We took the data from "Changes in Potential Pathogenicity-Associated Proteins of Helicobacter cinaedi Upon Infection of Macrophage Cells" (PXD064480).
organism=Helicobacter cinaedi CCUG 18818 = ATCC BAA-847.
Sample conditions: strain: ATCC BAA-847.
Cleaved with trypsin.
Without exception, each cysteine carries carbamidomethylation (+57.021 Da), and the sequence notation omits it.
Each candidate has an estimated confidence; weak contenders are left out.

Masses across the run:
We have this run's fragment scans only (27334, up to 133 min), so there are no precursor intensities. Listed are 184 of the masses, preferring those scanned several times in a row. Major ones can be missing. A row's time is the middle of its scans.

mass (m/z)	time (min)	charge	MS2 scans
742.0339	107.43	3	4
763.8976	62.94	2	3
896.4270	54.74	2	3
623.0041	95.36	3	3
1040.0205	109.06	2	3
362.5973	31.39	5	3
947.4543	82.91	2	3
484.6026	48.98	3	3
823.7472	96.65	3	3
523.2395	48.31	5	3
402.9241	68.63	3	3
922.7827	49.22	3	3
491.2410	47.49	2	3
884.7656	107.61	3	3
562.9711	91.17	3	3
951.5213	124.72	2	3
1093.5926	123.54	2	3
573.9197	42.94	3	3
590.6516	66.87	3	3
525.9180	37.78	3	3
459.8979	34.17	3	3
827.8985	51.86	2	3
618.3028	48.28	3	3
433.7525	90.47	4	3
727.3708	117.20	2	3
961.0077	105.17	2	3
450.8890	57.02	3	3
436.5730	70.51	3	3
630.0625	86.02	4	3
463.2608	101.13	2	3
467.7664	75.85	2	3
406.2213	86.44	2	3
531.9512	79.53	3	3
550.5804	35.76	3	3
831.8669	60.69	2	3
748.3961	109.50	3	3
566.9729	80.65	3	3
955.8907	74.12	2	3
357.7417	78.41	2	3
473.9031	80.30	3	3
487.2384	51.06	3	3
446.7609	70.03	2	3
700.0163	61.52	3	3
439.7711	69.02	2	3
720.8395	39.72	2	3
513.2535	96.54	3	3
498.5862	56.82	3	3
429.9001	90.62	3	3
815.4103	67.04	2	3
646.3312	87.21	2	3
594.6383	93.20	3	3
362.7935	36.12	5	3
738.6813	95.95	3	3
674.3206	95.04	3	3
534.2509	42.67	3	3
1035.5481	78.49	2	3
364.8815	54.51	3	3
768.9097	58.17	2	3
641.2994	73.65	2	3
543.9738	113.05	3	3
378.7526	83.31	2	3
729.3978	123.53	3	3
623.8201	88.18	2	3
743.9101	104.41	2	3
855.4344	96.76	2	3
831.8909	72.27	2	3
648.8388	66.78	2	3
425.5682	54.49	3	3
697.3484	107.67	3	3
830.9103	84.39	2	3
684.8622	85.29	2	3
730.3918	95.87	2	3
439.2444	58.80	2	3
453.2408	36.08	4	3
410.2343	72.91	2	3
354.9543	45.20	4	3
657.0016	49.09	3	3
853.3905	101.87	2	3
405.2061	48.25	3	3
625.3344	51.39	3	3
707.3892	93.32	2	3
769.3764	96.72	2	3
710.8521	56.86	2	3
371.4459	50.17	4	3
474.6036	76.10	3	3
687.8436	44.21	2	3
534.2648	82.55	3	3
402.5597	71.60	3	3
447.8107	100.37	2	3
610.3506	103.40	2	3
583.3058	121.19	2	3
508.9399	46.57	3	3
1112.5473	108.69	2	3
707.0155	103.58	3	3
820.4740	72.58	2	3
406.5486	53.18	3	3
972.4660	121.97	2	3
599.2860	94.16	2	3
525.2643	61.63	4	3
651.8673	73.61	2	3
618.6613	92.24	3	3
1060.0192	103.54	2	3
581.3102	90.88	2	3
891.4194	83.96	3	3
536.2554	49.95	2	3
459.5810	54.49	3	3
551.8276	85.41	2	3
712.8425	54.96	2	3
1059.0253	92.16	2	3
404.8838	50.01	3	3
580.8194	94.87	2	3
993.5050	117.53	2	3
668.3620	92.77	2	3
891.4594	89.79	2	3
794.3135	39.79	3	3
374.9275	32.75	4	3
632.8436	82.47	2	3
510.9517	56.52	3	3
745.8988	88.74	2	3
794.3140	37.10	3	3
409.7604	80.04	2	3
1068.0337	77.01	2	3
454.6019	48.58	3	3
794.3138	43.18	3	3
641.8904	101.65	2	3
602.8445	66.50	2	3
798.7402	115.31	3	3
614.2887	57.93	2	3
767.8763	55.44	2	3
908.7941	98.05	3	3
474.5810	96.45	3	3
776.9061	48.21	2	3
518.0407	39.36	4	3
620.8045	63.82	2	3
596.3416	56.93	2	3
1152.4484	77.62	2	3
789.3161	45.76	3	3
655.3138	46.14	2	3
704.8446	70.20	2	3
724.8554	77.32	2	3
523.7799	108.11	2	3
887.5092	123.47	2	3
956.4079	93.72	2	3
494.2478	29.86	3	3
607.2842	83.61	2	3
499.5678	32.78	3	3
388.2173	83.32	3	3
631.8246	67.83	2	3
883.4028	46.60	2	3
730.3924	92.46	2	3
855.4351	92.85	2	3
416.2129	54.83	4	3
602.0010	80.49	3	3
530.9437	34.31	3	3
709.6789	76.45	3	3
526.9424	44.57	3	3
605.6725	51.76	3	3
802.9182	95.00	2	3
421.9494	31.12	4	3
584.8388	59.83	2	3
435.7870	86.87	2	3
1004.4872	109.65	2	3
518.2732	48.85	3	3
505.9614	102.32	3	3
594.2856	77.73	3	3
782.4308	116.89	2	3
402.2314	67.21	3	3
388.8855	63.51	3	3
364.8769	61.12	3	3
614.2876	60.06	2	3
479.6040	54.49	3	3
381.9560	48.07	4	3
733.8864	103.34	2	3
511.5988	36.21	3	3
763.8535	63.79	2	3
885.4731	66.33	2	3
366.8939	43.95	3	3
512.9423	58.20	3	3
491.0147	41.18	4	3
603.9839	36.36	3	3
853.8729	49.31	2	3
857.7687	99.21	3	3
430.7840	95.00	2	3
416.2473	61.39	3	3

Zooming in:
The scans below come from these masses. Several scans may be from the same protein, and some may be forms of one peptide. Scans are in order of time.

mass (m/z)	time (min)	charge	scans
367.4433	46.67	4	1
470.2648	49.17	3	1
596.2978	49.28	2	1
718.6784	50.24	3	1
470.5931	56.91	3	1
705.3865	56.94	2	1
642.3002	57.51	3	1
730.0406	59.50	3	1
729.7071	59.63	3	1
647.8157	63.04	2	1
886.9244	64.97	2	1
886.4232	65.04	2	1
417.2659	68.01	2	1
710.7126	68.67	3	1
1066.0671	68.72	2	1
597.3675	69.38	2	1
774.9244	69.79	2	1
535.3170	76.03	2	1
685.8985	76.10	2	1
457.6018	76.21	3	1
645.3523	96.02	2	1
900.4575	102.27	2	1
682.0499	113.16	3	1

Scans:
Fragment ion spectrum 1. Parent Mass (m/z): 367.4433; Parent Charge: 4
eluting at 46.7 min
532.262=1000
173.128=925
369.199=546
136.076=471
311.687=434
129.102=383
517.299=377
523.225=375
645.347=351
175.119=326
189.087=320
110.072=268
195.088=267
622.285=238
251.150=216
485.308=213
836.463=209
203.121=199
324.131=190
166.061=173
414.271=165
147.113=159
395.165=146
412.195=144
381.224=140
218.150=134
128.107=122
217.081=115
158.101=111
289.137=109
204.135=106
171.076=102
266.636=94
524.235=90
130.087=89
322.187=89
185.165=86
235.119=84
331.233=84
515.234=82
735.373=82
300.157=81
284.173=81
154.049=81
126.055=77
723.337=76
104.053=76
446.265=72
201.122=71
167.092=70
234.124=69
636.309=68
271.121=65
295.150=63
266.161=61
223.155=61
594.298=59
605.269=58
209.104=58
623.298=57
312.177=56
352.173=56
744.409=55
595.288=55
Peptide candidates:
#1 SIGHEAQVLYGHR | confident
Protein: ParB-like protein (HCBAA847_1390, A0AAI8MN72)
Matched peaks:
- y4, 532.262
- a2, 173.128
- y3, 369.199
- imm. Y, 136.076
- y5, 645.347
- y1, 175.119
- imm. H, 110.072
- internal GH, 195.088
- internal GHE, 324.131
- internal GHEA, 395.165
- b6-H2O(2+), 289.137
- y4(2+), 266.636
- y4-NH3, 515.234
- b7, 723.337
- b2, 201.122
- internal GH-CO, 167.092
- y2-NH3, 295.150
- y2, 312.177
- y3-NH3, 352.173
- y6, 744.409
- b6, 595.288

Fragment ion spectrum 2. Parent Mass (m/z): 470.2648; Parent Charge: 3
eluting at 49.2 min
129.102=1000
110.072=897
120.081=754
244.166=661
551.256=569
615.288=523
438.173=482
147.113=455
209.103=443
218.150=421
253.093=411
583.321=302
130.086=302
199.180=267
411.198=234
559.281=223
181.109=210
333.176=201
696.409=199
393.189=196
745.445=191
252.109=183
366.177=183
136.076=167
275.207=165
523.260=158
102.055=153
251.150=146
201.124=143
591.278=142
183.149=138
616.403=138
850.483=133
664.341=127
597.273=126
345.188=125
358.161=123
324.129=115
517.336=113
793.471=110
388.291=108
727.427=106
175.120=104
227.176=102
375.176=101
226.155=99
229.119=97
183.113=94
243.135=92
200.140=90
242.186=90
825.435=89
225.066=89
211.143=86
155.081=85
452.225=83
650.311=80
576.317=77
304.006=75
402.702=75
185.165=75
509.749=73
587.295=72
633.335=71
Peptide candidates:
#1 HNGEIIEVEIKK | confident
Protein: ParB-like protein (HCBAA847_1390, A0AAI8MN72)
Matched peaks:
- y1-H2O, 129.102
- imm. H, 110.072
- b5, 551.256
- b4, 438.173
- y1, 147.113
- y1-NH3, 130.086
- b10-NH3(2+), 559.281
- y6, 745.445
- b2, 252.109
- y2, 275.207
- a5, 523.260
- imm. E, 102.055
- y5, 616.403
- b6, 664.341
- internal EVE, 358.161
- y4, 517.336
- y3, 388.291

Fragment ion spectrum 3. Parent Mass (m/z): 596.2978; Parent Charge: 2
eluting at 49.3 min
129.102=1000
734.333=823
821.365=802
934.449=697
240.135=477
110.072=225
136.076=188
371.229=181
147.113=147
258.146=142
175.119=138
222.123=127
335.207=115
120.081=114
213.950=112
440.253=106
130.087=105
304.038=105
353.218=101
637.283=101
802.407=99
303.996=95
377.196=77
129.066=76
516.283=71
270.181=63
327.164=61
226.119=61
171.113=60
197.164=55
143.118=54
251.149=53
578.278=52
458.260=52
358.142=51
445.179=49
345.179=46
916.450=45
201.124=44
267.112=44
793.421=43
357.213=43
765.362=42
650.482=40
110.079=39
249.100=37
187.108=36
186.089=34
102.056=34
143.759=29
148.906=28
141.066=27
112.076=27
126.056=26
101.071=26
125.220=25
Peptide candidates:
#1 EKLSPMEMAR | confident
Protein: ParB-like protein (HCBAA847_1390, A0AAI8MN72)
Matched peaks:
- y6, 734.333
- y7, 821.365
- y8, 934.449
- b2-H2O, 240.135
- b3, 371.229
- b2, 258.146
- y1, 175.119
- b4-H2O, 440.253
- b3-H2O, 353.218
- y5, 637.283
- y3, 377.196
- b4, 458.260
- internal PME, 358.142
- internal SPME, 445.179
- internal LS, 201.124
- a1, 102.056

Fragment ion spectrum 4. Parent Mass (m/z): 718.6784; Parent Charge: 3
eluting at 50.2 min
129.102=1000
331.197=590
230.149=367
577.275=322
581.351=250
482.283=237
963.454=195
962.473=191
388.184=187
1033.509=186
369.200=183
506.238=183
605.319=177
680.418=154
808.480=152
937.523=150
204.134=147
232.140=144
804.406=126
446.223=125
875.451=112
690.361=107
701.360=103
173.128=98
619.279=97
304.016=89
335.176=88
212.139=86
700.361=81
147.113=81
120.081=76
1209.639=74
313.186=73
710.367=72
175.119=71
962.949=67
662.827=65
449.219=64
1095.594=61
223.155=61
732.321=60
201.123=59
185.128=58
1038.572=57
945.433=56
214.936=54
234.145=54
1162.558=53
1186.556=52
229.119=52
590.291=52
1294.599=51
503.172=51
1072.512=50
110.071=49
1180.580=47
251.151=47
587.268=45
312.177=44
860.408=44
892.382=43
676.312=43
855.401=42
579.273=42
Peptide candidates:
#1 TKTN[Deamidated]GNDKNFASANIAGNMGK | likely
#2 TKTNGN[Deamidated]DKNFASANIAGNMGK | unlikely
Localization is not certain.
Protein: ParB-like protein (HCBAA847_1390, A0AAI8MN72)
Matched peaks for the leading candidate:
- y1-H2O, 129.102
- b3, 331.197
- b2, 230.149
- y6, 577.275
- y10, 962.473
- y11, 1033.509
- y5, 506.238
- y2, 204.134
- y8, 804.406
- b4, 446.223
- y9, 875.451
- y7, 690.361
- y3, 335.176
- b2-H2O, 212.139
- y1, 147.113
- imm. F, 120.081
- b3-H2O, 313.186
- y19(2+), 962.949
- y4, 449.219
- b7, 732.321
- internal IA, 185.128
- y10-NH3, 945.433
- y12-H2O, 1162.558
- y13, 1294.599
- y12, 1180.580
- b8, 860.408

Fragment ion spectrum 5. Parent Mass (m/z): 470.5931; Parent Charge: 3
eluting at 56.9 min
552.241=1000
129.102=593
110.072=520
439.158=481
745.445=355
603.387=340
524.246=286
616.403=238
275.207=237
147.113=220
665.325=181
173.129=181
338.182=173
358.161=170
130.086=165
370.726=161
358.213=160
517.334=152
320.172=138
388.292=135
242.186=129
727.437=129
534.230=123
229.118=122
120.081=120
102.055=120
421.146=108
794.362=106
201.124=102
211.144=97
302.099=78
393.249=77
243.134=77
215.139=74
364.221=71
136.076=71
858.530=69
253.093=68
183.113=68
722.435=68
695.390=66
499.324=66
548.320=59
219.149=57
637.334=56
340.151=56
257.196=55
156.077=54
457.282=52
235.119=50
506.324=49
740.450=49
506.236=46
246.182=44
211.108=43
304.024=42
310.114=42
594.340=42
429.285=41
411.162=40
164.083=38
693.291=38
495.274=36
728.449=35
Compared with scan 2, the neutral mass is about 0.98 Da heavier. The peaks in common include that scan's y1, y2, y3, y4, y5 and y6. Moved by the same mass: scan 2's b2 to 253.093, b4 to 439.158, b5 to 552.241, b6 to 665.325.
Peptide candidates:
#1 HN[Deamidated]GEIIEVEIKK | confident
Protein: ParB-like protein (HCBAA847_1390, A0AAI8MN72)
Matched peaks:
- b5, 552.241
- y1-H2O, 129.102
- imm. H, 110.072
- b4, 439.158
- y6, 745.445
- a5, 524.246
- y5, 616.403
- y2, 275.207
- y1, 147.113
- b6, 665.325
- internal EVE, 358.161
- y1-NH3, 130.086
- y4, 517.334
- y3, 388.292
- internal IK, 242.186
- y6-H2O, 727.437
- b5-H2O, 534.230
- internal EV, 229.118
- imm. E, 102.055
- b4-H2O, 421.146
- b7, 794.362
- internal EV-CO, 201.124
- internal N[Deamidated]GE, 302.099
- internal EI, 243.134
- internal EI-CO, 215.139
- y6-H2O(2+), 364.221
- y7, 858.530
- b2, 253.093
- y4-H2O, 499.324
- a6, 637.334
- internal EVE-H2O, 340.151
- y2-H2O, 257.196
- internal EV-H2O, 211.108
- b3, 310.114
- a4, 411.162

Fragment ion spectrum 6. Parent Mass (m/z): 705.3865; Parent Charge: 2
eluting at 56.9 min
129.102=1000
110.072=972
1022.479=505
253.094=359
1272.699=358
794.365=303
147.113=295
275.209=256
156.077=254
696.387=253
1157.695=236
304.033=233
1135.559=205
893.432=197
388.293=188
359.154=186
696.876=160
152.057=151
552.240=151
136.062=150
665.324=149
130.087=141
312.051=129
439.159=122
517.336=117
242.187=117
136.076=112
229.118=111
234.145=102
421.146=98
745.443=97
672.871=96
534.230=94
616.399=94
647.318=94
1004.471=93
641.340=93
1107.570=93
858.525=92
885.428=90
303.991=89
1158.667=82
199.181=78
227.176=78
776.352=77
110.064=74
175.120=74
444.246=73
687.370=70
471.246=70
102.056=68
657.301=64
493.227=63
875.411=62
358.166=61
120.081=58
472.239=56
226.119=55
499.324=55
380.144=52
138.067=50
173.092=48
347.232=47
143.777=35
Same neutral mass as scan 5, at another charge and at about the same time. Recurring here: scan 5's b7, y1, y2, y3, y4, y5, y6 and y7.
Peptide candidates:
#1 HN[Deamidated]GEIIEVEIKK | confident
Protein: ParB-like protein (HCBAA847_1390, A0AAI8MN72)
Matched peaks:
- y1-H2O, 129.102
- imm. H, 110.072
- b9, 1022.479
- b2, 253.094
- y11, 1272.699
- b7, 794.365
- y1, 147.113
- y2, 275.209
- precursor-H2O(2+), 696.387
- y10, 1157.695
- b10, 1135.559
- b8, 893.432
- y3, 388.293
- precursor-NH3(2+), 696.876
- b5, 552.240
- b6, 665.324
- y1-NH3, 130.087
- b4, 439.159
- y4, 517.336
- internal IK, 242.187
- internal EV, 229.118
- b4-H2O, 421.146
- y6, 745.443
- b5-H2O, 534.230
- y5, 616.399
- b6-H2O, 647.318
- b9-H2O, 1004.471
- a10, 1107.570
- y7, 858.525
- internal II-CO, 199.181
- internal II, 227.176
- b7-H2O, 776.352
- internal IEVE, 471.246
- imm. E, 102.056
- b8-H2O, 875.411
- y4-H2O, 499.324

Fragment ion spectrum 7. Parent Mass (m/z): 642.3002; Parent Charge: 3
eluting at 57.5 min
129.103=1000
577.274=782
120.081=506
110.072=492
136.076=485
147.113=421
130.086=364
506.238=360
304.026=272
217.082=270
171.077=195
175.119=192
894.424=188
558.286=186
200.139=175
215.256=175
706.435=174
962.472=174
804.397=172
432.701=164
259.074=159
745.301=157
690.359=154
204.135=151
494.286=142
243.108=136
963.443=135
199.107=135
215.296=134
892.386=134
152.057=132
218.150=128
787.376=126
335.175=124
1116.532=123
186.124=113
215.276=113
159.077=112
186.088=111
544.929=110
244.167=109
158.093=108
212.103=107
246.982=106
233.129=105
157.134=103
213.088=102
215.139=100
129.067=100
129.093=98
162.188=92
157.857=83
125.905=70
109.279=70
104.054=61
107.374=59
Peptide candidates:
#1 TN[Deamidated]GNDKNFASANIAGNMGK | probable
Protein: ParB-like protein (HCBAA847_1390, A0AAI8MN72)
Matched peaks:
- y1-H2O, 129.103
- y6, 577.274
- imm. F, 120.081
- y1, 147.113
- y1-NH3, 130.086
- y5, 506.238
- b2, 217.082
- y10, 962.472
- y8, 804.397
- b7, 745.301
- y7, 690.359
- y2, 204.135
- internal AGN, 243.108
- b8, 892.386
- y8-NH3, 787.376
- y3, 335.175
- y2-H2O, 186.124
- imm. M, 104.054

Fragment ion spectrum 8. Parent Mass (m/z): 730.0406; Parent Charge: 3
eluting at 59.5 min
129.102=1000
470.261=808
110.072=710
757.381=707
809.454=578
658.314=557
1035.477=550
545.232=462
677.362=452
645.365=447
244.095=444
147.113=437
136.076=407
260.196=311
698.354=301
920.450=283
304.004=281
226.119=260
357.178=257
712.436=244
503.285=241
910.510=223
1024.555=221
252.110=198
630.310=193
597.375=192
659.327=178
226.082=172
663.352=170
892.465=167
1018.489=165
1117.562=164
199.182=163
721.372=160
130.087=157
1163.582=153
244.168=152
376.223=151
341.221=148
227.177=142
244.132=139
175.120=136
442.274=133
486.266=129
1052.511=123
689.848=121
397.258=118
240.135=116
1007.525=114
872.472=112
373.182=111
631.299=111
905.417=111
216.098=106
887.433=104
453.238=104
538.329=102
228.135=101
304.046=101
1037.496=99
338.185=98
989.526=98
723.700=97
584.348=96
Peptide candidates:
#1 RSEGDIVYDKNTPDLSHLK via the M+1 peak | confident
Protein: ParB-like protein (HCBAA847_1390, A0AAI8MN72)
Matched peaks:
- y1-H2O, 129.102
- imm. H, 110.072
- b7, 757.381
- y7, 809.454
- b6, 658.314
- b9, 1035.477
- b5, 545.232
- y1, 147.113
- imm. Y, 136.076
- y2, 260.196
- b8, 920.450
- y8, 910.510
- y9, 1024.555
- b11-H2O(2+), 630.310
- y5, 597.375
- internal PDLSHL, 663.352
- y1-NH3, 130.087
- b10, 1163.582
- internal IVY, 376.223
- internal DK, 244.132
- y3, 397.258
- y9-NH3, 1007.525
- b3, 373.182
- internal NT, 216.098
- b16-NH3(2+), 887.433
- internal LSH, 338.185
- precursor-H2O(3+), 723.700

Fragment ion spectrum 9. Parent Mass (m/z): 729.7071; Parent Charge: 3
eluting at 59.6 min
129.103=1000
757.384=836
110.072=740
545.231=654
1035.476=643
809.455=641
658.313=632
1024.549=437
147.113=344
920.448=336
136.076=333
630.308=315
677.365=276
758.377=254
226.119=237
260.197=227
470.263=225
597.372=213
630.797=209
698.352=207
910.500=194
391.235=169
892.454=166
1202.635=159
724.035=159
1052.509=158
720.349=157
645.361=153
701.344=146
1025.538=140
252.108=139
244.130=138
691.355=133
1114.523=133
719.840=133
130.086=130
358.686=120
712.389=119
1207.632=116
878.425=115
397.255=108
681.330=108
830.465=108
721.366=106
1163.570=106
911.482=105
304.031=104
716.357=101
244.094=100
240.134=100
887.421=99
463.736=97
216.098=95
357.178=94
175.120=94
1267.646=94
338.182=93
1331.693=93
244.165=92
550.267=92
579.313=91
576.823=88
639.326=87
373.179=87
Peptide candidates:
#1 RSEGDIVYDKNTPDLSHLK | confident
Protein: ParB-like protein (HCBAA847_1390, A0AAI8MN72)
Matched peaks:
- y1-H2O, 129.103
- b7, 757.384
- imm. H, 110.072
- b5, 545.231
- b9, 1035.476
- y7, 809.455
- b6, 658.313
- y9, 1024.549
- y1, 147.113
- b8, 920.448
- imm. Y, 136.076
- b11-H2O(2+), 630.308
- y2, 260.197
- y5, 597.372
- b11-NH3(2+), 630.797
- y8, 910.500
- a8, 892.454
- precursor-NH3(3+), 724.035
- internal DK, 244.130
- y1-NH3, 130.086
- y3, 397.255
- b10, 1163.570
- b16-NH3(2+), 887.421
- internal NT, 216.098
- internal LSH, 338.182
- internal PDLSH, 550.267
- y10(2+), 576.823

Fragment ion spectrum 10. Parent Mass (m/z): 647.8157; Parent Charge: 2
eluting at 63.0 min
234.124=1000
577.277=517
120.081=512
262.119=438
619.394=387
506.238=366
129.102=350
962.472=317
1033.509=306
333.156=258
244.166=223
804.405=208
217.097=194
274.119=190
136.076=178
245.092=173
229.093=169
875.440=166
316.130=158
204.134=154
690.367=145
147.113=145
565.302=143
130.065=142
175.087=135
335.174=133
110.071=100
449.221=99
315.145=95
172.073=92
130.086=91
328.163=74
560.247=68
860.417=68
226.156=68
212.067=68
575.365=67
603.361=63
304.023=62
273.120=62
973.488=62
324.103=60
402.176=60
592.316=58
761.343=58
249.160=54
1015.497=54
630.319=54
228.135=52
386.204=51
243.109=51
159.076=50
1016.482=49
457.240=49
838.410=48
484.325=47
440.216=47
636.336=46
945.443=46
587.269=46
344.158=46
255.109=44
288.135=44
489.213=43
Against scan 7, the neutral mass is about 630.26 Da lighter. The peaks in common include scan 7's y1, y2, y3, y5, y6, y7, y8 and y10. Shifted by that mass: that scan's b8 to 262.119 (b2 here).
Peptide candidates:
#1 NFASANIAGNMGK | confident
Protein: ParB-like protein (HCBAA847_1390, A0AAI8MN72)
Matched peaks:
- a2, 234.124
- y6, 577.277
- imm. F, 120.081
- b2, 262.119
- y5, 506.238
- y1-H2O, 129.102
- y10, 962.472
- y11, 1033.509
- b3, 333.156
- y8, 804.405
- b2-NH3, 245.092
- y9, 875.440
- b3-NH3, 316.130
- y2, 204.134
- y7, 690.367
- y1, 147.113
- y3, 335.174
- y4, 449.221
- b3-H2O, 315.145
- internal GN, 172.073
- y1-NH3, 130.086
- y6-NH3, 560.247
- internal SAN, 273.120
- b4-H2O, 402.176
- y11-H2O, 1015.497
- internal NI, 228.135
- internal SANI, 386.204
- internal AGN, 243.109
- internal AS, 159.076
- y11-NH3, 1016.482
- y10-NH3, 945.443
- internal ASAN, 344.158
- internal SAN-H2O, 255.109
- y5-NH3, 489.213

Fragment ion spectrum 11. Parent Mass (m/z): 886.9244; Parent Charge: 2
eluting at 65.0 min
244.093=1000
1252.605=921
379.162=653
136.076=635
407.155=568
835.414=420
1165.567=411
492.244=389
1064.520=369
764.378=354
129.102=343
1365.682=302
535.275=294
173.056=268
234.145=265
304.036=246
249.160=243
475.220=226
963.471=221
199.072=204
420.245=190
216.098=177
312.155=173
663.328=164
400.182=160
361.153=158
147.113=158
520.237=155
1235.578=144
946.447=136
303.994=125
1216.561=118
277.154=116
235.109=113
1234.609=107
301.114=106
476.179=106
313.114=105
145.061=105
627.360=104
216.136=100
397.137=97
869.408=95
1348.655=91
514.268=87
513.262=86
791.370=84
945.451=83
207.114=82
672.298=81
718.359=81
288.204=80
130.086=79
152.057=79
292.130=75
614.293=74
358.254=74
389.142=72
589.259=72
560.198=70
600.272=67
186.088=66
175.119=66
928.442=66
Peptide candidates:
#1 N[Deamidated]GAYLSTTQATQDSVSK via the M+1 peak | probable
Protein: Uncharacterized protein (HCCG_00214, A0ABN0B859)
Matched peaks:
- b3, 244.093
- y12, 1252.605
- a4, 379.162
- imm. Y, 136.076
- b4, 407.155
- y8, 835.414
- y11, 1165.567
- a5, 492.244
- y10, 1064.520
- y7, 764.378
- y1-H2O, 129.102
- y13, 1365.682
- y5, 535.275
- b2, 173.056
- y2, 234.145
- internal YL-CO, 249.160
- y9, 963.471
- y4, 420.245
- a3, 216.098
- y6, 663.328
- y1, 147.113
- b5, 520.237
- y12-NH3, 1235.578
- y9-NH3, 946.447
- internal YL, 277.154
- internal AY, 235.109
- a2, 145.061
- y2-H2O, 216.136
- y13-NH3, 1348.655
- internal AY-CO, 207.114
- y1-NH3, 130.086
- internal GAY, 292.130
- b4-H2O, 389.142
- b6-H2O, 589.259

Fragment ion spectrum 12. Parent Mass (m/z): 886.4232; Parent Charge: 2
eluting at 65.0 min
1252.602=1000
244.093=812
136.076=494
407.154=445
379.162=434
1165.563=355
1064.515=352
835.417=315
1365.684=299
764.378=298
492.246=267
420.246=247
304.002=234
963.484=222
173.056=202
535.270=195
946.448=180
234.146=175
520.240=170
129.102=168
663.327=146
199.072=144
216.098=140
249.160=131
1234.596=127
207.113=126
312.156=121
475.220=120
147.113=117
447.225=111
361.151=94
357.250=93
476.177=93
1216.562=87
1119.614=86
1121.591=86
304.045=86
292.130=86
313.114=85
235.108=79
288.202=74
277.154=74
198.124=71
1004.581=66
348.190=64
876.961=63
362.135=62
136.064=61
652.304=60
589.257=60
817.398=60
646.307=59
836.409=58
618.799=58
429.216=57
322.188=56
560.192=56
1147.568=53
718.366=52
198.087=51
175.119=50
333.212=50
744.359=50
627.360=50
Peptide candidates:
#1 N[Deamidated]GAYLSTTQATQDSVSK | confident
Protein: Uncharacterized protein (HCCG_00214, A0ABN0B859)
Matched peaks:
- y12, 1252.602
- b3, 244.093
- imm. Y, 136.076
- b4, 407.154
- a4, 379.162
- y11, 1165.563
- y10, 1064.515
- y8, 835.417
- y13, 1365.684
- y7, 764.378
- a5, 492.246
- y4, 420.246
- y9, 963.484
- b2, 173.056
- y5, 535.270
- y9-NH3, 946.448
- y2, 234.146
- b5, 520.240
- y1-H2O, 129.102
- y6, 663.327
- a3, 216.098
- internal YL-CO, 249.160
- y12-H2O, 1234.596
- internal AY-CO, 207.113
- y1, 147.113
- internal GAY, 292.130
- internal AY, 235.108
- internal YL, 277.154
- internal AYL, 348.190
- b6-H2O, 589.257
- y8-H2O, 817.398
- y6-NH3, 646.307
- y11-H2O, 1147.568
- y3, 333.212

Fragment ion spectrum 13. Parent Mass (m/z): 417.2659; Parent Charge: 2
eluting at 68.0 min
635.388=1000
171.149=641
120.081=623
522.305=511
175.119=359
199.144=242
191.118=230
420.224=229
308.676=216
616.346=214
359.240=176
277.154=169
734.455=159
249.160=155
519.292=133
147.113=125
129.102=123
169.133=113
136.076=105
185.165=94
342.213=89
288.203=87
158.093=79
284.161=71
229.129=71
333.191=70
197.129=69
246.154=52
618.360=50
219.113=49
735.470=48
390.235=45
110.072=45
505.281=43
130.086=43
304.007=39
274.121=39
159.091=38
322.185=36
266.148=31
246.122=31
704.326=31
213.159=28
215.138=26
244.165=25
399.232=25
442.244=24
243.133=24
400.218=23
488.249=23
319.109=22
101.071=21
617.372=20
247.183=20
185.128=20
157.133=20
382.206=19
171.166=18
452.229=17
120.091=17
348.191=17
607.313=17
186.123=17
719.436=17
Peptide candidates:
#1 VVIYLAR | confident
Protein: Chromosomal replication initiator protein DnaA (dnaA, A0ABN0B9I6)
Matched peaks:
- y5, 635.388
- a2, 171.149
- y4, 522.305
- y1, 175.119
- b2, 199.144
- y3, 359.240
- internal IY, 277.154
- y6, 734.455
- internal IY-CO, 249.160
- imm. Y, 136.076
- internal VI-CO, 185.165
- y3-NH3, 342.213
- y1-NH3, 158.093
- y2-NH3, 229.129
- y2, 246.154
- y5-NH3, 618.360
- y4-NH3, 505.281
- internal VI, 213.159
- internal LA, 185.128
- internal LA-CO, 157.133
- internal YLA, 348.191

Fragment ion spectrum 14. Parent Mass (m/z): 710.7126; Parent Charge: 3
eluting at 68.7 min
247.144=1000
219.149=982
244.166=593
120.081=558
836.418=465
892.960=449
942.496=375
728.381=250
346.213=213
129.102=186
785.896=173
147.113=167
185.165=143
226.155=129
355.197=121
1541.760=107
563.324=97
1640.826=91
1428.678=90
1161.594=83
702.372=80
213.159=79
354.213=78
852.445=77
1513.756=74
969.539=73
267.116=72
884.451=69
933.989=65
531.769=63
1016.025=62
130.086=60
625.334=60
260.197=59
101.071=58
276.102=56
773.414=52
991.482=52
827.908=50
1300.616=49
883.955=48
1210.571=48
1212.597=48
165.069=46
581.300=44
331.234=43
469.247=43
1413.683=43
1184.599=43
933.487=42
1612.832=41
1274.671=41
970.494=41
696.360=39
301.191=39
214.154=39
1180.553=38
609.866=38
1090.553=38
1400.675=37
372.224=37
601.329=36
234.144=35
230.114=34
Peptide candidates:
#1 VFVLTDSQDRPVATTQQPK | confident
Protein: Uncharacterized protein (HCCG_00214, A0ABN0B859)
Matched peaks:
- b2, 247.144
- a2, 219.149
- y2, 244.166
- imm. F, 120.081
- y15(2+), 836.418
- y16(2+), 892.960
- y17(2+), 942.496
- y13(2+), 728.381
- b3, 346.213
- y1-H2O, 129.102
- y14(2+), 785.896
- y1, 147.113
- internal VL-CO, 185.165
- y2-H2O, 226.155
- y3-NH3, 355.197
- y10(2+), 563.324
- b10, 1161.594
- y6, 702.372
- internal VL, 213.159
- y3-H2O, 354.213
- y9, 969.539
- y16-NH3(2+), 884.451
- y17-NH3(2+), 933.989
- y18(2+), 1016.025
- y1-NH3, 130.086
- imm. Q, 101.071
- y7, 773.414
- y15-NH3(2+), 827.908
- y16-H2O(2+), 883.955
- b10(2+), 581.300
- y17-H2O(2+), 933.487
- b15-H2O, 1612.832
- y3, 372.224
- y5, 601.329
- internal TQ, 230.114
Probably mixed in: SDRKDFLEVALK [z=2] - y2 260.197, y3 331.234, b8 991.482, b9 1090.553, b11 1274.671

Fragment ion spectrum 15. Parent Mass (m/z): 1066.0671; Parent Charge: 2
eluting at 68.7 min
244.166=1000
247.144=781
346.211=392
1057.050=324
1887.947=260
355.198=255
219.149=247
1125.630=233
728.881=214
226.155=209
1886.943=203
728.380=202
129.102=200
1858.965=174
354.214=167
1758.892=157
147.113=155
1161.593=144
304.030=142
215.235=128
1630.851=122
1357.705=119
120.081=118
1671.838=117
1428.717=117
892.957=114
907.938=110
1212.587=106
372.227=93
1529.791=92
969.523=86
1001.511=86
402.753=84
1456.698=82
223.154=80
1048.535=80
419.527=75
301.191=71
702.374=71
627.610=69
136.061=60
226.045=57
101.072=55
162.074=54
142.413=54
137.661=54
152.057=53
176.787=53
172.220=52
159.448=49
Peptide candidates:
#1 VFVLTDSQDRPVATTQQPK via the M+1 peak | confident
Protein: Uncharacterized protein (HCCG_00214, A0ABN0B859)
Matched peaks:
- y2, 244.166
- b2, 247.144
- b3, 346.211
- precursor-NH3(2+), 1057.050
- b17 M+1, 1887.947
- y3-NH3, 355.198
- a2, 219.149
- y10, 1125.630
- y13(2+) M+1, 728.881
- y2-H2O, 226.155
- b17, 1886.943
- y13(2+), 728.380
- y1-H2O, 129.102
- a17, 1858.965
- y3-H2O, 354.214
- b16, 1758.892
- y1, 147.113
- b10, 1161.593
- b15, 1630.851
- b12, 1357.705
- imm. F, 120.081
- y15, 1671.838
- y16(2+), 892.957
- y3, 372.227
- b14, 1529.791
- y9, 969.523
- y6, 702.374
- imm. Q, 101.072

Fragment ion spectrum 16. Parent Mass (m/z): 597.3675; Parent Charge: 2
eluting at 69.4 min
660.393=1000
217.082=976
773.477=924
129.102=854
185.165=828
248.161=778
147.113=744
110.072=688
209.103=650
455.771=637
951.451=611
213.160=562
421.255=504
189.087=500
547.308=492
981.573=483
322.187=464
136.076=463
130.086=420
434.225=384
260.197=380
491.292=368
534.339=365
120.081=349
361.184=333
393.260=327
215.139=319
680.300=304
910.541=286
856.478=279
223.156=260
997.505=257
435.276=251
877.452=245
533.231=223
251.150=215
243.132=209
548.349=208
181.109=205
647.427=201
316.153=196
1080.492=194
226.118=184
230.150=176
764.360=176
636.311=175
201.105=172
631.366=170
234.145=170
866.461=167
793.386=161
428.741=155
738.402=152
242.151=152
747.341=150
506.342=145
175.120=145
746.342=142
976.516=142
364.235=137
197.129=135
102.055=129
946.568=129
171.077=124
Peptide candidates:
#1 VLAHILLGETK | confident
Protein: ParB-like protein (HCBAA847_1390, A0AAI8MN72)
Matched peaks:
- y6, 660.393
- y7, 773.477
- y1-H2O, 129.102
- a2, 185.165
- y2, 248.161
- y1, 147.113
- imm. H, 110.072
- internal AH, 209.103
- y8(2+), 455.771
- b2, 213.160
- b4, 421.255
- y5, 547.308
- y9, 981.573
- y6-NH3(2+), 322.187
- y1-NH3, 130.086
- y4, 434.225
- y9(2+), 491.292
- b5, 534.339
- a4, 393.260
- y8, 910.541
- internal HI-CO, 223.156
- internal HI, 251.150
- internal AH-CO, 181.109
- b6, 647.427
- y2-H2O, 230.150
- a5, 506.342
- internal HIL, 364.235
- imm. E, 102.055
- b9, 946.568

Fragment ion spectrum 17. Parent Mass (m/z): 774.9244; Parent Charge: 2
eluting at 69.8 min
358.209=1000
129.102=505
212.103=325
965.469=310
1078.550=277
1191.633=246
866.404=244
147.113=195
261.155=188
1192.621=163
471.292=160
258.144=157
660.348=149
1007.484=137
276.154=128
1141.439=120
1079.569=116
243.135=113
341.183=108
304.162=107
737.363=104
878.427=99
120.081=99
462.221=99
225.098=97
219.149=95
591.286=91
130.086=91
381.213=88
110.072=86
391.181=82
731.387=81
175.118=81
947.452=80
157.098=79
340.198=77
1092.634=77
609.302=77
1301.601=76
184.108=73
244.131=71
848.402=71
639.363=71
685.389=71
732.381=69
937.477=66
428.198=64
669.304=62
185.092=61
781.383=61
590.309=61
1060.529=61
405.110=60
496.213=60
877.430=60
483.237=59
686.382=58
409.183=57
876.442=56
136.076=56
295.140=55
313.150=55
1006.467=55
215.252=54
Peptide candidates:
#1 SPSHSLQEVLLPNK | confident
Protein: Uncharacterized protein (HCCG_00214, A0ABN0B859)
Matched peaks:
- y3, 358.209
- y1-H2O, 129.102
- internal PN, 212.103
- b9, 965.469
- b10, 1078.550
- b11, 1191.633
- b8, 866.404
- y1, 147.113
- y2, 261.155
- y4, 471.292
- y3-NH3, 341.183
- b7, 737.363
- internal SH, 225.098
- b6-H2O, 591.286
- y1-NH3, 130.086
- imm. H, 110.072
- b9-H2O, 947.452
- a2, 157.098
- y3-H2O, 340.198
- b6, 609.302
- internal PN-CO, 184.108
- a3, 244.131
- y11(2+), 639.363
- a9, 937.477
- b2, 185.092
- b10-H2O, 1060.529
- b5, 496.213
- b9(2+), 483.237
- b4, 409.183

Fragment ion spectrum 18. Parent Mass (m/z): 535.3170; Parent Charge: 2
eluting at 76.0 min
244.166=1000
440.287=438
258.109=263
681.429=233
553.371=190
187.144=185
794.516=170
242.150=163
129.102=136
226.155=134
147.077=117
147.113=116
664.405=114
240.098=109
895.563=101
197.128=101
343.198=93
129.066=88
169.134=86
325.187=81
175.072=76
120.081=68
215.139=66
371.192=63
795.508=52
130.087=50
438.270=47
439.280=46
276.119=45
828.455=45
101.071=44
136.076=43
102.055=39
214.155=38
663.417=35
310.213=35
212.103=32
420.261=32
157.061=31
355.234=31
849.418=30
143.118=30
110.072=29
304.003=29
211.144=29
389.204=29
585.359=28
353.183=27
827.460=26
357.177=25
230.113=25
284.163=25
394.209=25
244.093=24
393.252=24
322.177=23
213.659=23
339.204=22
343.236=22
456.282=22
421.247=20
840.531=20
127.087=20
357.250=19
Peptide candidates:
#1 SSTLQIPVPK | confident
Protein: ParB-like protein (HCBAA847_1390, A0AAI8MN72)
Matched peaks:
- y2, 244.166
- y4, 440.287
- b3-H2O, 258.109
- y6, 681.429
- y5, 553.371
- internal TL-CO, 187.144
- y7, 794.516
- internal LQ, 242.150
- y1-H2O, 129.102
- y2-H2O, 226.155
- a2, 147.077
- y1, 147.113
- y6-NH3, 664.405
- y8, 895.563
- internal PV, 197.128
- internal TLQ, 343.198
- internal PV-CO, 169.134
- internal TLQ-H2O, 325.187
- b2, 175.072
- internal TL, 215.139
- b4-H2O, 371.192
- y1-NH3, 130.087
- internal QIPV, 438.270
- y8-H2O(2+), 439.280
- b3, 276.119
- imm. Q, 101.071
- internal LQ-CO, 214.155
- internal IPV, 310.213
- b2-H2O, 157.061
- internal LQI, 355.234
- internal IP, 211.144
- b4, 389.204
- internal QIP, 339.204
- y3, 343.236
- internal TLQI, 456.282

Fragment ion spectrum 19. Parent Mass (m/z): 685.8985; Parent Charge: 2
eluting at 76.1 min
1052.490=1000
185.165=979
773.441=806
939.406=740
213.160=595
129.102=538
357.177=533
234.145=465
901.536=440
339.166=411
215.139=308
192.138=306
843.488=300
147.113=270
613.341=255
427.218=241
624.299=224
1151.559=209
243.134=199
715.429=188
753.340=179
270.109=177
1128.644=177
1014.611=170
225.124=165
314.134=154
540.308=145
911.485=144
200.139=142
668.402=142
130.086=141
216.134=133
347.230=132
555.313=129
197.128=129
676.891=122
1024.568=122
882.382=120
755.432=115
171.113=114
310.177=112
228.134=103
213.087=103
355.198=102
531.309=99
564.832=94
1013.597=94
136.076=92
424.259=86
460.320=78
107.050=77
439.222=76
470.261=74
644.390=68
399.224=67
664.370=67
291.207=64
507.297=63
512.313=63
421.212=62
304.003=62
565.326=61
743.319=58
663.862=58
Peptide candidates:
#1 ELNIKPSEILSK | confident
Protein: Chromosomal replication initiator protein DnaA (dnaA, A0ABN0B9I6)
Matched peaks:
- y7, 773.441
- y1-H2O, 129.102
- b3, 357.177
- y2, 234.145
- y8, 901.536
- b3-H2O, 339.166
- a2, 215.139
- y1, 147.113
- internal PSEI, 427.218
- b2, 243.134
- y9, 1014.611
- b2-H2O, 225.124
- internal PSE, 314.134
- b8, 911.485
- y1-NH3, 130.086
- y2-H2O, 216.134
- y3, 347.230
- precursor-H2O(2+), 676.891
- b9, 1024.568
- y7-H2O, 755.432
- y10(2+), 564.832
- b4, 470.261

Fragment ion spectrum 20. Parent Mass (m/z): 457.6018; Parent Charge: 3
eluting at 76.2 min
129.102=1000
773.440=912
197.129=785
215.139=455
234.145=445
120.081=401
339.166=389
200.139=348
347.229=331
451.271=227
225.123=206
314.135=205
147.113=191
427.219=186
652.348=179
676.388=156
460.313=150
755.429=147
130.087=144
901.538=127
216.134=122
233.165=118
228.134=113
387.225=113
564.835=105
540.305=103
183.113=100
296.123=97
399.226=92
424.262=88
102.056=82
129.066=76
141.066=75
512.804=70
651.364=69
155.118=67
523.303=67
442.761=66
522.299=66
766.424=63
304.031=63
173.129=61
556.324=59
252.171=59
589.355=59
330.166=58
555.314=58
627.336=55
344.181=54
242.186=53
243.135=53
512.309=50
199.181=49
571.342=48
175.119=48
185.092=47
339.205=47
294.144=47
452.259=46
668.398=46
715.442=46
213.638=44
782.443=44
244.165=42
The same neutral mass as scan 19, at another charge and at about the same time. The peaks in common include scan 19's b2, y1, y2, y3, y7, y8 and y10(2+).
Peptide candidates:
#1 ELNIKPSEILSK | confident
Protein: Chromosomal replication initiator protein DnaA (dnaA, A0ABN0B9I6)
Matched peaks:
- y1-H2O, 129.102
- y7, 773.440
- a2, 215.139
- y2, 234.145
- b3-H2O, 339.166
- internal LN-CO, 200.139
- y3, 347.229
- y8(2+), 451.271
- b2-H2O, 225.123
- internal PSE, 314.135
- y1, 147.113
- internal PSEI, 427.219
- y6, 676.388
- y4, 460.313
- y7-H2O, 755.429
- y1-NH3, 130.087
- y8, 901.538
- y2-H2O, 216.134
- internal LN, 228.134
- y7(2+), 387.225
- y10(2+), 564.835
- internal PSEIL, 540.305
- internal PSE-H2O, 296.123
- a1, 102.056
- y8-NH3(2+), 442.761
- y10-NH3(2+), 556.324
- y5, 589.355
- internal SEI, 330.166
- internal PSEILS, 627.336
- internal IK, 242.186
- b2, 243.135
- y5-H2O, 571.342
- internal PS, 185.092
- b6-H2O(2+), 339.205
- b7, 782.443

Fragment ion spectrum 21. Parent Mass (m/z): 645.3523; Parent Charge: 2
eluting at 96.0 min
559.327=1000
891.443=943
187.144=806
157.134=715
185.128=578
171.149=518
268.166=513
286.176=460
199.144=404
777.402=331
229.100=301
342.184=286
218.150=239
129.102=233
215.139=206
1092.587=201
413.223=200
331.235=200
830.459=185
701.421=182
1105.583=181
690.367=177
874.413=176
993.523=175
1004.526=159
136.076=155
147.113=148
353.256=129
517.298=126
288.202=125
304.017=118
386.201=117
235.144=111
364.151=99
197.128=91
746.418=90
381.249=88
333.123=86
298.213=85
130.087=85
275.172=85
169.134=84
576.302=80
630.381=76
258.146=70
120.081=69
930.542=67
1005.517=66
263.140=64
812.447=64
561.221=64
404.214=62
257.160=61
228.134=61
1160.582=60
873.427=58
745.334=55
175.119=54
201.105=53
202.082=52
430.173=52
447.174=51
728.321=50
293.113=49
Peptide candidates:
#1 ALTINSMPMIAK | confident
Protein: Chromosomal replication initiator protein DnaA (dnaA, A0ABN0B9I6)
Matched peaks:
- y5, 559.327
- y8, 891.443
- internal LT-CO, 187.144
- a2, 157.134
- b2, 185.128
- b3-H2O, 268.166
- b3, 286.176
- y7, 777.402
- internal MP, 229.100
- internal PMI, 342.184
- y2, 218.150
- y1-H2O, 129.102
- internal LT, 215.139
- internal PMIA, 413.223
- y3, 331.235
- y10, 1105.583
- y6, 690.367
- y8-NH3, 874.413
- y9, 1004.526
- y1, 147.113
- internal LT-H2O, 197.128
- b4-H2O, 381.249
- internal NSM, 333.123
- y1-NH3, 130.087
- internal IN, 228.134
- y8-H2O, 873.427
- internal MP-CO, 201.105
- internal NS, 202.082
- internal NSMP, 430.173
- internal SMPM, 447.174
Probably mixed in: VVVYEALLEQK [z=2] - b2 199.144, y2 275.172, b3 298.213, y3 404.214, y4 517.298, y5 630.381, y6 701.421, y7 830.459, y8 993.523, y9 1092.587

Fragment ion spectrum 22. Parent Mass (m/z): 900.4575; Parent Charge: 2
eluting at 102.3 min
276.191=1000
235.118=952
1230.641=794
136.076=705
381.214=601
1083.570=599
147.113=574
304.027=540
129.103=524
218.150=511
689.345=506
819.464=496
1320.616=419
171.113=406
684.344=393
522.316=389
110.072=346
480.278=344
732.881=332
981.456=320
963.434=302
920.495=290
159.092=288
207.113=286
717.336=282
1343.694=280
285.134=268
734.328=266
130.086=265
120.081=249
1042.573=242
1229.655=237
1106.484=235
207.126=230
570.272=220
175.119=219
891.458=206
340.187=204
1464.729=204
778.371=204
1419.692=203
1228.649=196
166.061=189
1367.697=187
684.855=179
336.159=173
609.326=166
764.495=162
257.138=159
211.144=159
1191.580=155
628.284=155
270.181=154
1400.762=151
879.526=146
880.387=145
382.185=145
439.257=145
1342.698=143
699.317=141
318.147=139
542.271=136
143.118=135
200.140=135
Peptide candidates:
#1 SFTPHFYTPIEVYAK | confident
Protein: Uncharacterized protein (HCCG_00214, A0ABN0B859)
Matched peaks:
- internal PH, 235.118
- y10, 1230.641
- imm. Y, 136.076
- y3, 381.214
- y9, 1083.570
- y1, 147.113
- y1-H2O, 129.103
- y2, 218.150
- a6, 689.345
- y7, 819.464
- b11, 1320.616
- y11(2+), 684.344
- imm. H, 110.072
- y4, 480.278
- y12(2+), 732.881
- b8, 981.456
- b8-H2O, 963.434
- y8, 920.495
- a2, 207.113
- b6, 717.336
- internal HF, 285.134
- y1-NH3, 130.086
- imm. F, 120.081
- internal PH-CO, 207.126
- b5, 570.272
- precursor-H2O(2+), 891.458
- internal PIE, 340.187
- y12, 1464.729
- b12, 1419.692
- y11, 1367.697
- b3, 336.159
- y5, 609.326
- internal HF-CO, 257.138
- internal PI, 211.144
- b10, 1191.580
- b7, 880.387
- internal PHF, 382.185
- internal PIEV, 439.257
- b6-H2O, 699.317
- b3-H2O, 318.147
- a5, 542.271
- y2-H2O, 200.140

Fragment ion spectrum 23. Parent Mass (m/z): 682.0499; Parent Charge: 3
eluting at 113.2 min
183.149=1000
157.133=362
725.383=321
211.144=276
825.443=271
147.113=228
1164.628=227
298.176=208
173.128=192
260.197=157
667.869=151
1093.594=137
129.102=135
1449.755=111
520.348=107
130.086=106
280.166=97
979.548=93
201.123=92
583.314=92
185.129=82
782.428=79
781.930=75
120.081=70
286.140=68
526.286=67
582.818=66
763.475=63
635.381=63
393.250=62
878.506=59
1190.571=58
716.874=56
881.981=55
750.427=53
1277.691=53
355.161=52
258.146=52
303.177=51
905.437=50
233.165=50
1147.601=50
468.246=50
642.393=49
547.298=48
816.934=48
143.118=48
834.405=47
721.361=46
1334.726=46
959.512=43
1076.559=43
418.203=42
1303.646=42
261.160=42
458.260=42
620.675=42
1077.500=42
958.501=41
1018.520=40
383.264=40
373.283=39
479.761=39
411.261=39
Peptide candidates:
#1 AIPISLN[Deamidated]GIANTDKDFLIK | confident
Protein: ParB-like protein (HCBAA847_1390, A0AAI8MN72)
Matched peaks:
- internal IP-CO, 183.149
- a2, 157.133
- y13(2+), 725.383
- internal IP, 211.144
- y15(2+), 825.443
- y1, 147.113
- y10, 1164.628
- internal PIS, 298.176
- internal IS-CO, 173.128
- y2, 260.197
- y12(2+), 667.869
- y9, 1093.594
- y1-H2O, 129.102
- y13, 1449.755
- y4, 520.348
- y1-NH3, 130.086
- internal PIS-H2O, 280.166
- y8, 979.548
- internal IS, 201.123
- y10(2+) M+1, 583.314
- b2, 185.129
- y14(2+) M+1, 782.428
- y14(2+), 781.930
- imm. F, 120.081
- internal LN[Deamidated]G, 286.140
- internal PISLN[Deamidated], 526.286
- y10(2+), 582.818
- y6, 763.475
- y5, 635.381
- y7, 878.506
- y13-NH3(2+), 716.874
- y16(2+), 881.981
- y11, 1277.691
- internal FL-CO, 233.165
- y10-NH3, 1147.601
- y9(2+), 547.298
- y15-NH3(2+), 816.934
- y12, 1334.726
- y9-NH3, 1076.559
- internal FL, 261.160
- y17(3+), 620.675
- y3, 373.283
- internal IPIS, 411.261

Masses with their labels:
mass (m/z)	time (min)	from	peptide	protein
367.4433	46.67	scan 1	SIGHEAQVLYGHR	ParB-like protein (A0AAI8MN72)
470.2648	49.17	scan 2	HNGEIIEVEIKK	ParB-like protein (A0AAI8MN72)
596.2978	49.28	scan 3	EKLSPMEMAR	ParB-like protein (A0AAI8MN72)
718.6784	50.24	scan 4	TKTN[Deamidated]GNDKNFASANIAGNMGK (site uncertain)	ParB-like protein (A0AAI8MN72)
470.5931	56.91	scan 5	HN[Deamidated]GEIIEVEIKK	ParB-like protein (A0AAI8MN72)
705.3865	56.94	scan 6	HN[Deamidated]GEIIEVEIKK	ParB-like protein (A0AAI8MN72)
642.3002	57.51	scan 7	TN[Deamidated]GNDKNFASANIAGNMGK	ParB-like protein (A0AAI8MN72)
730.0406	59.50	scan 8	RSEGDIVYDKNTPDLSHLK via the M+1 peak	ParB-like protein (A0AAI8MN72)
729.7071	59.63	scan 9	RSEGDIVYDKNTPDLSHLK	ParB-like protein (A0AAI8MN72)
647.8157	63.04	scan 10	NFASANIAGNMGK	ParB-like protein (A0AAI8MN72)
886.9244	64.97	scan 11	N[Deamidated]GAYLSTTQATQDSVSK via the M+1 peak	Uncharacterized protein (A0ABN0B859)
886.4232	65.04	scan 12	N[Deamidated]GAYLSTTQATQDSVSK	Uncharacterized protein (A0ABN0B859)
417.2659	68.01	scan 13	VVIYLAR	dnaA
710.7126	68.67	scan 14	VFVLTDSQDRPVATTQQPK	Uncharacterized protein (A0ABN0B859)
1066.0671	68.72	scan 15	VFVLTDSQDRPVATTQQPK via the M+1 peak	Uncharacterized protein (A0ABN0B859)
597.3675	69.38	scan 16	VLAHILLGETK	ParB-like protein (A0AAI8MN72)
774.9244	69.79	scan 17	SPSHSLQEVLLPNK	Uncharacterized protein (A0ABN0B859)
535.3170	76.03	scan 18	SSTLQIPVPK	ParB-like protein (A0AAI8MN72)
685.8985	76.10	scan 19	ELNIKPSEILSK	dnaA
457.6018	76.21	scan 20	ELNIKPSEILSK	dnaA
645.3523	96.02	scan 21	ALTINSMPMIAK	dnaA
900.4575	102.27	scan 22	SFTPHFYTPIEVYAK	Uncharacterized protein (A0ABN0B859)
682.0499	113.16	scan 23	AIPISLN[Deamidated]GIANTDKDFLIK	ParB-like protein (A0AAI8MN72)

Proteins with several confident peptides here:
- Scans 1, 2, 3, 4, 5, 6, 7, 8, 9, 10, 16, 18 and 23: 10 peptides of ParB-like protein (HCBAA847_1390, A0AAI8MN72). These scans cover residues 20-40, 75-115, 166-178, 180-190, 193-211 and 220-229 of its 405 residues.
- Scans 11, 12, 14, 15, 17 and 22: 4 peptides of Uncharacterized protein (HCCG_00214, A0ABN0B859). These scans cover residues 15-31, 50-63, 77-95 and 208-222 of its 304 residues.
- Scans 13, 19, 20 and 21: 3 peptides of Chromosomal replication initiator protein DnaA (dnaA, A0ABN0B9I6). These scans cover residues 357-368 and 380-398 of its 443 residues.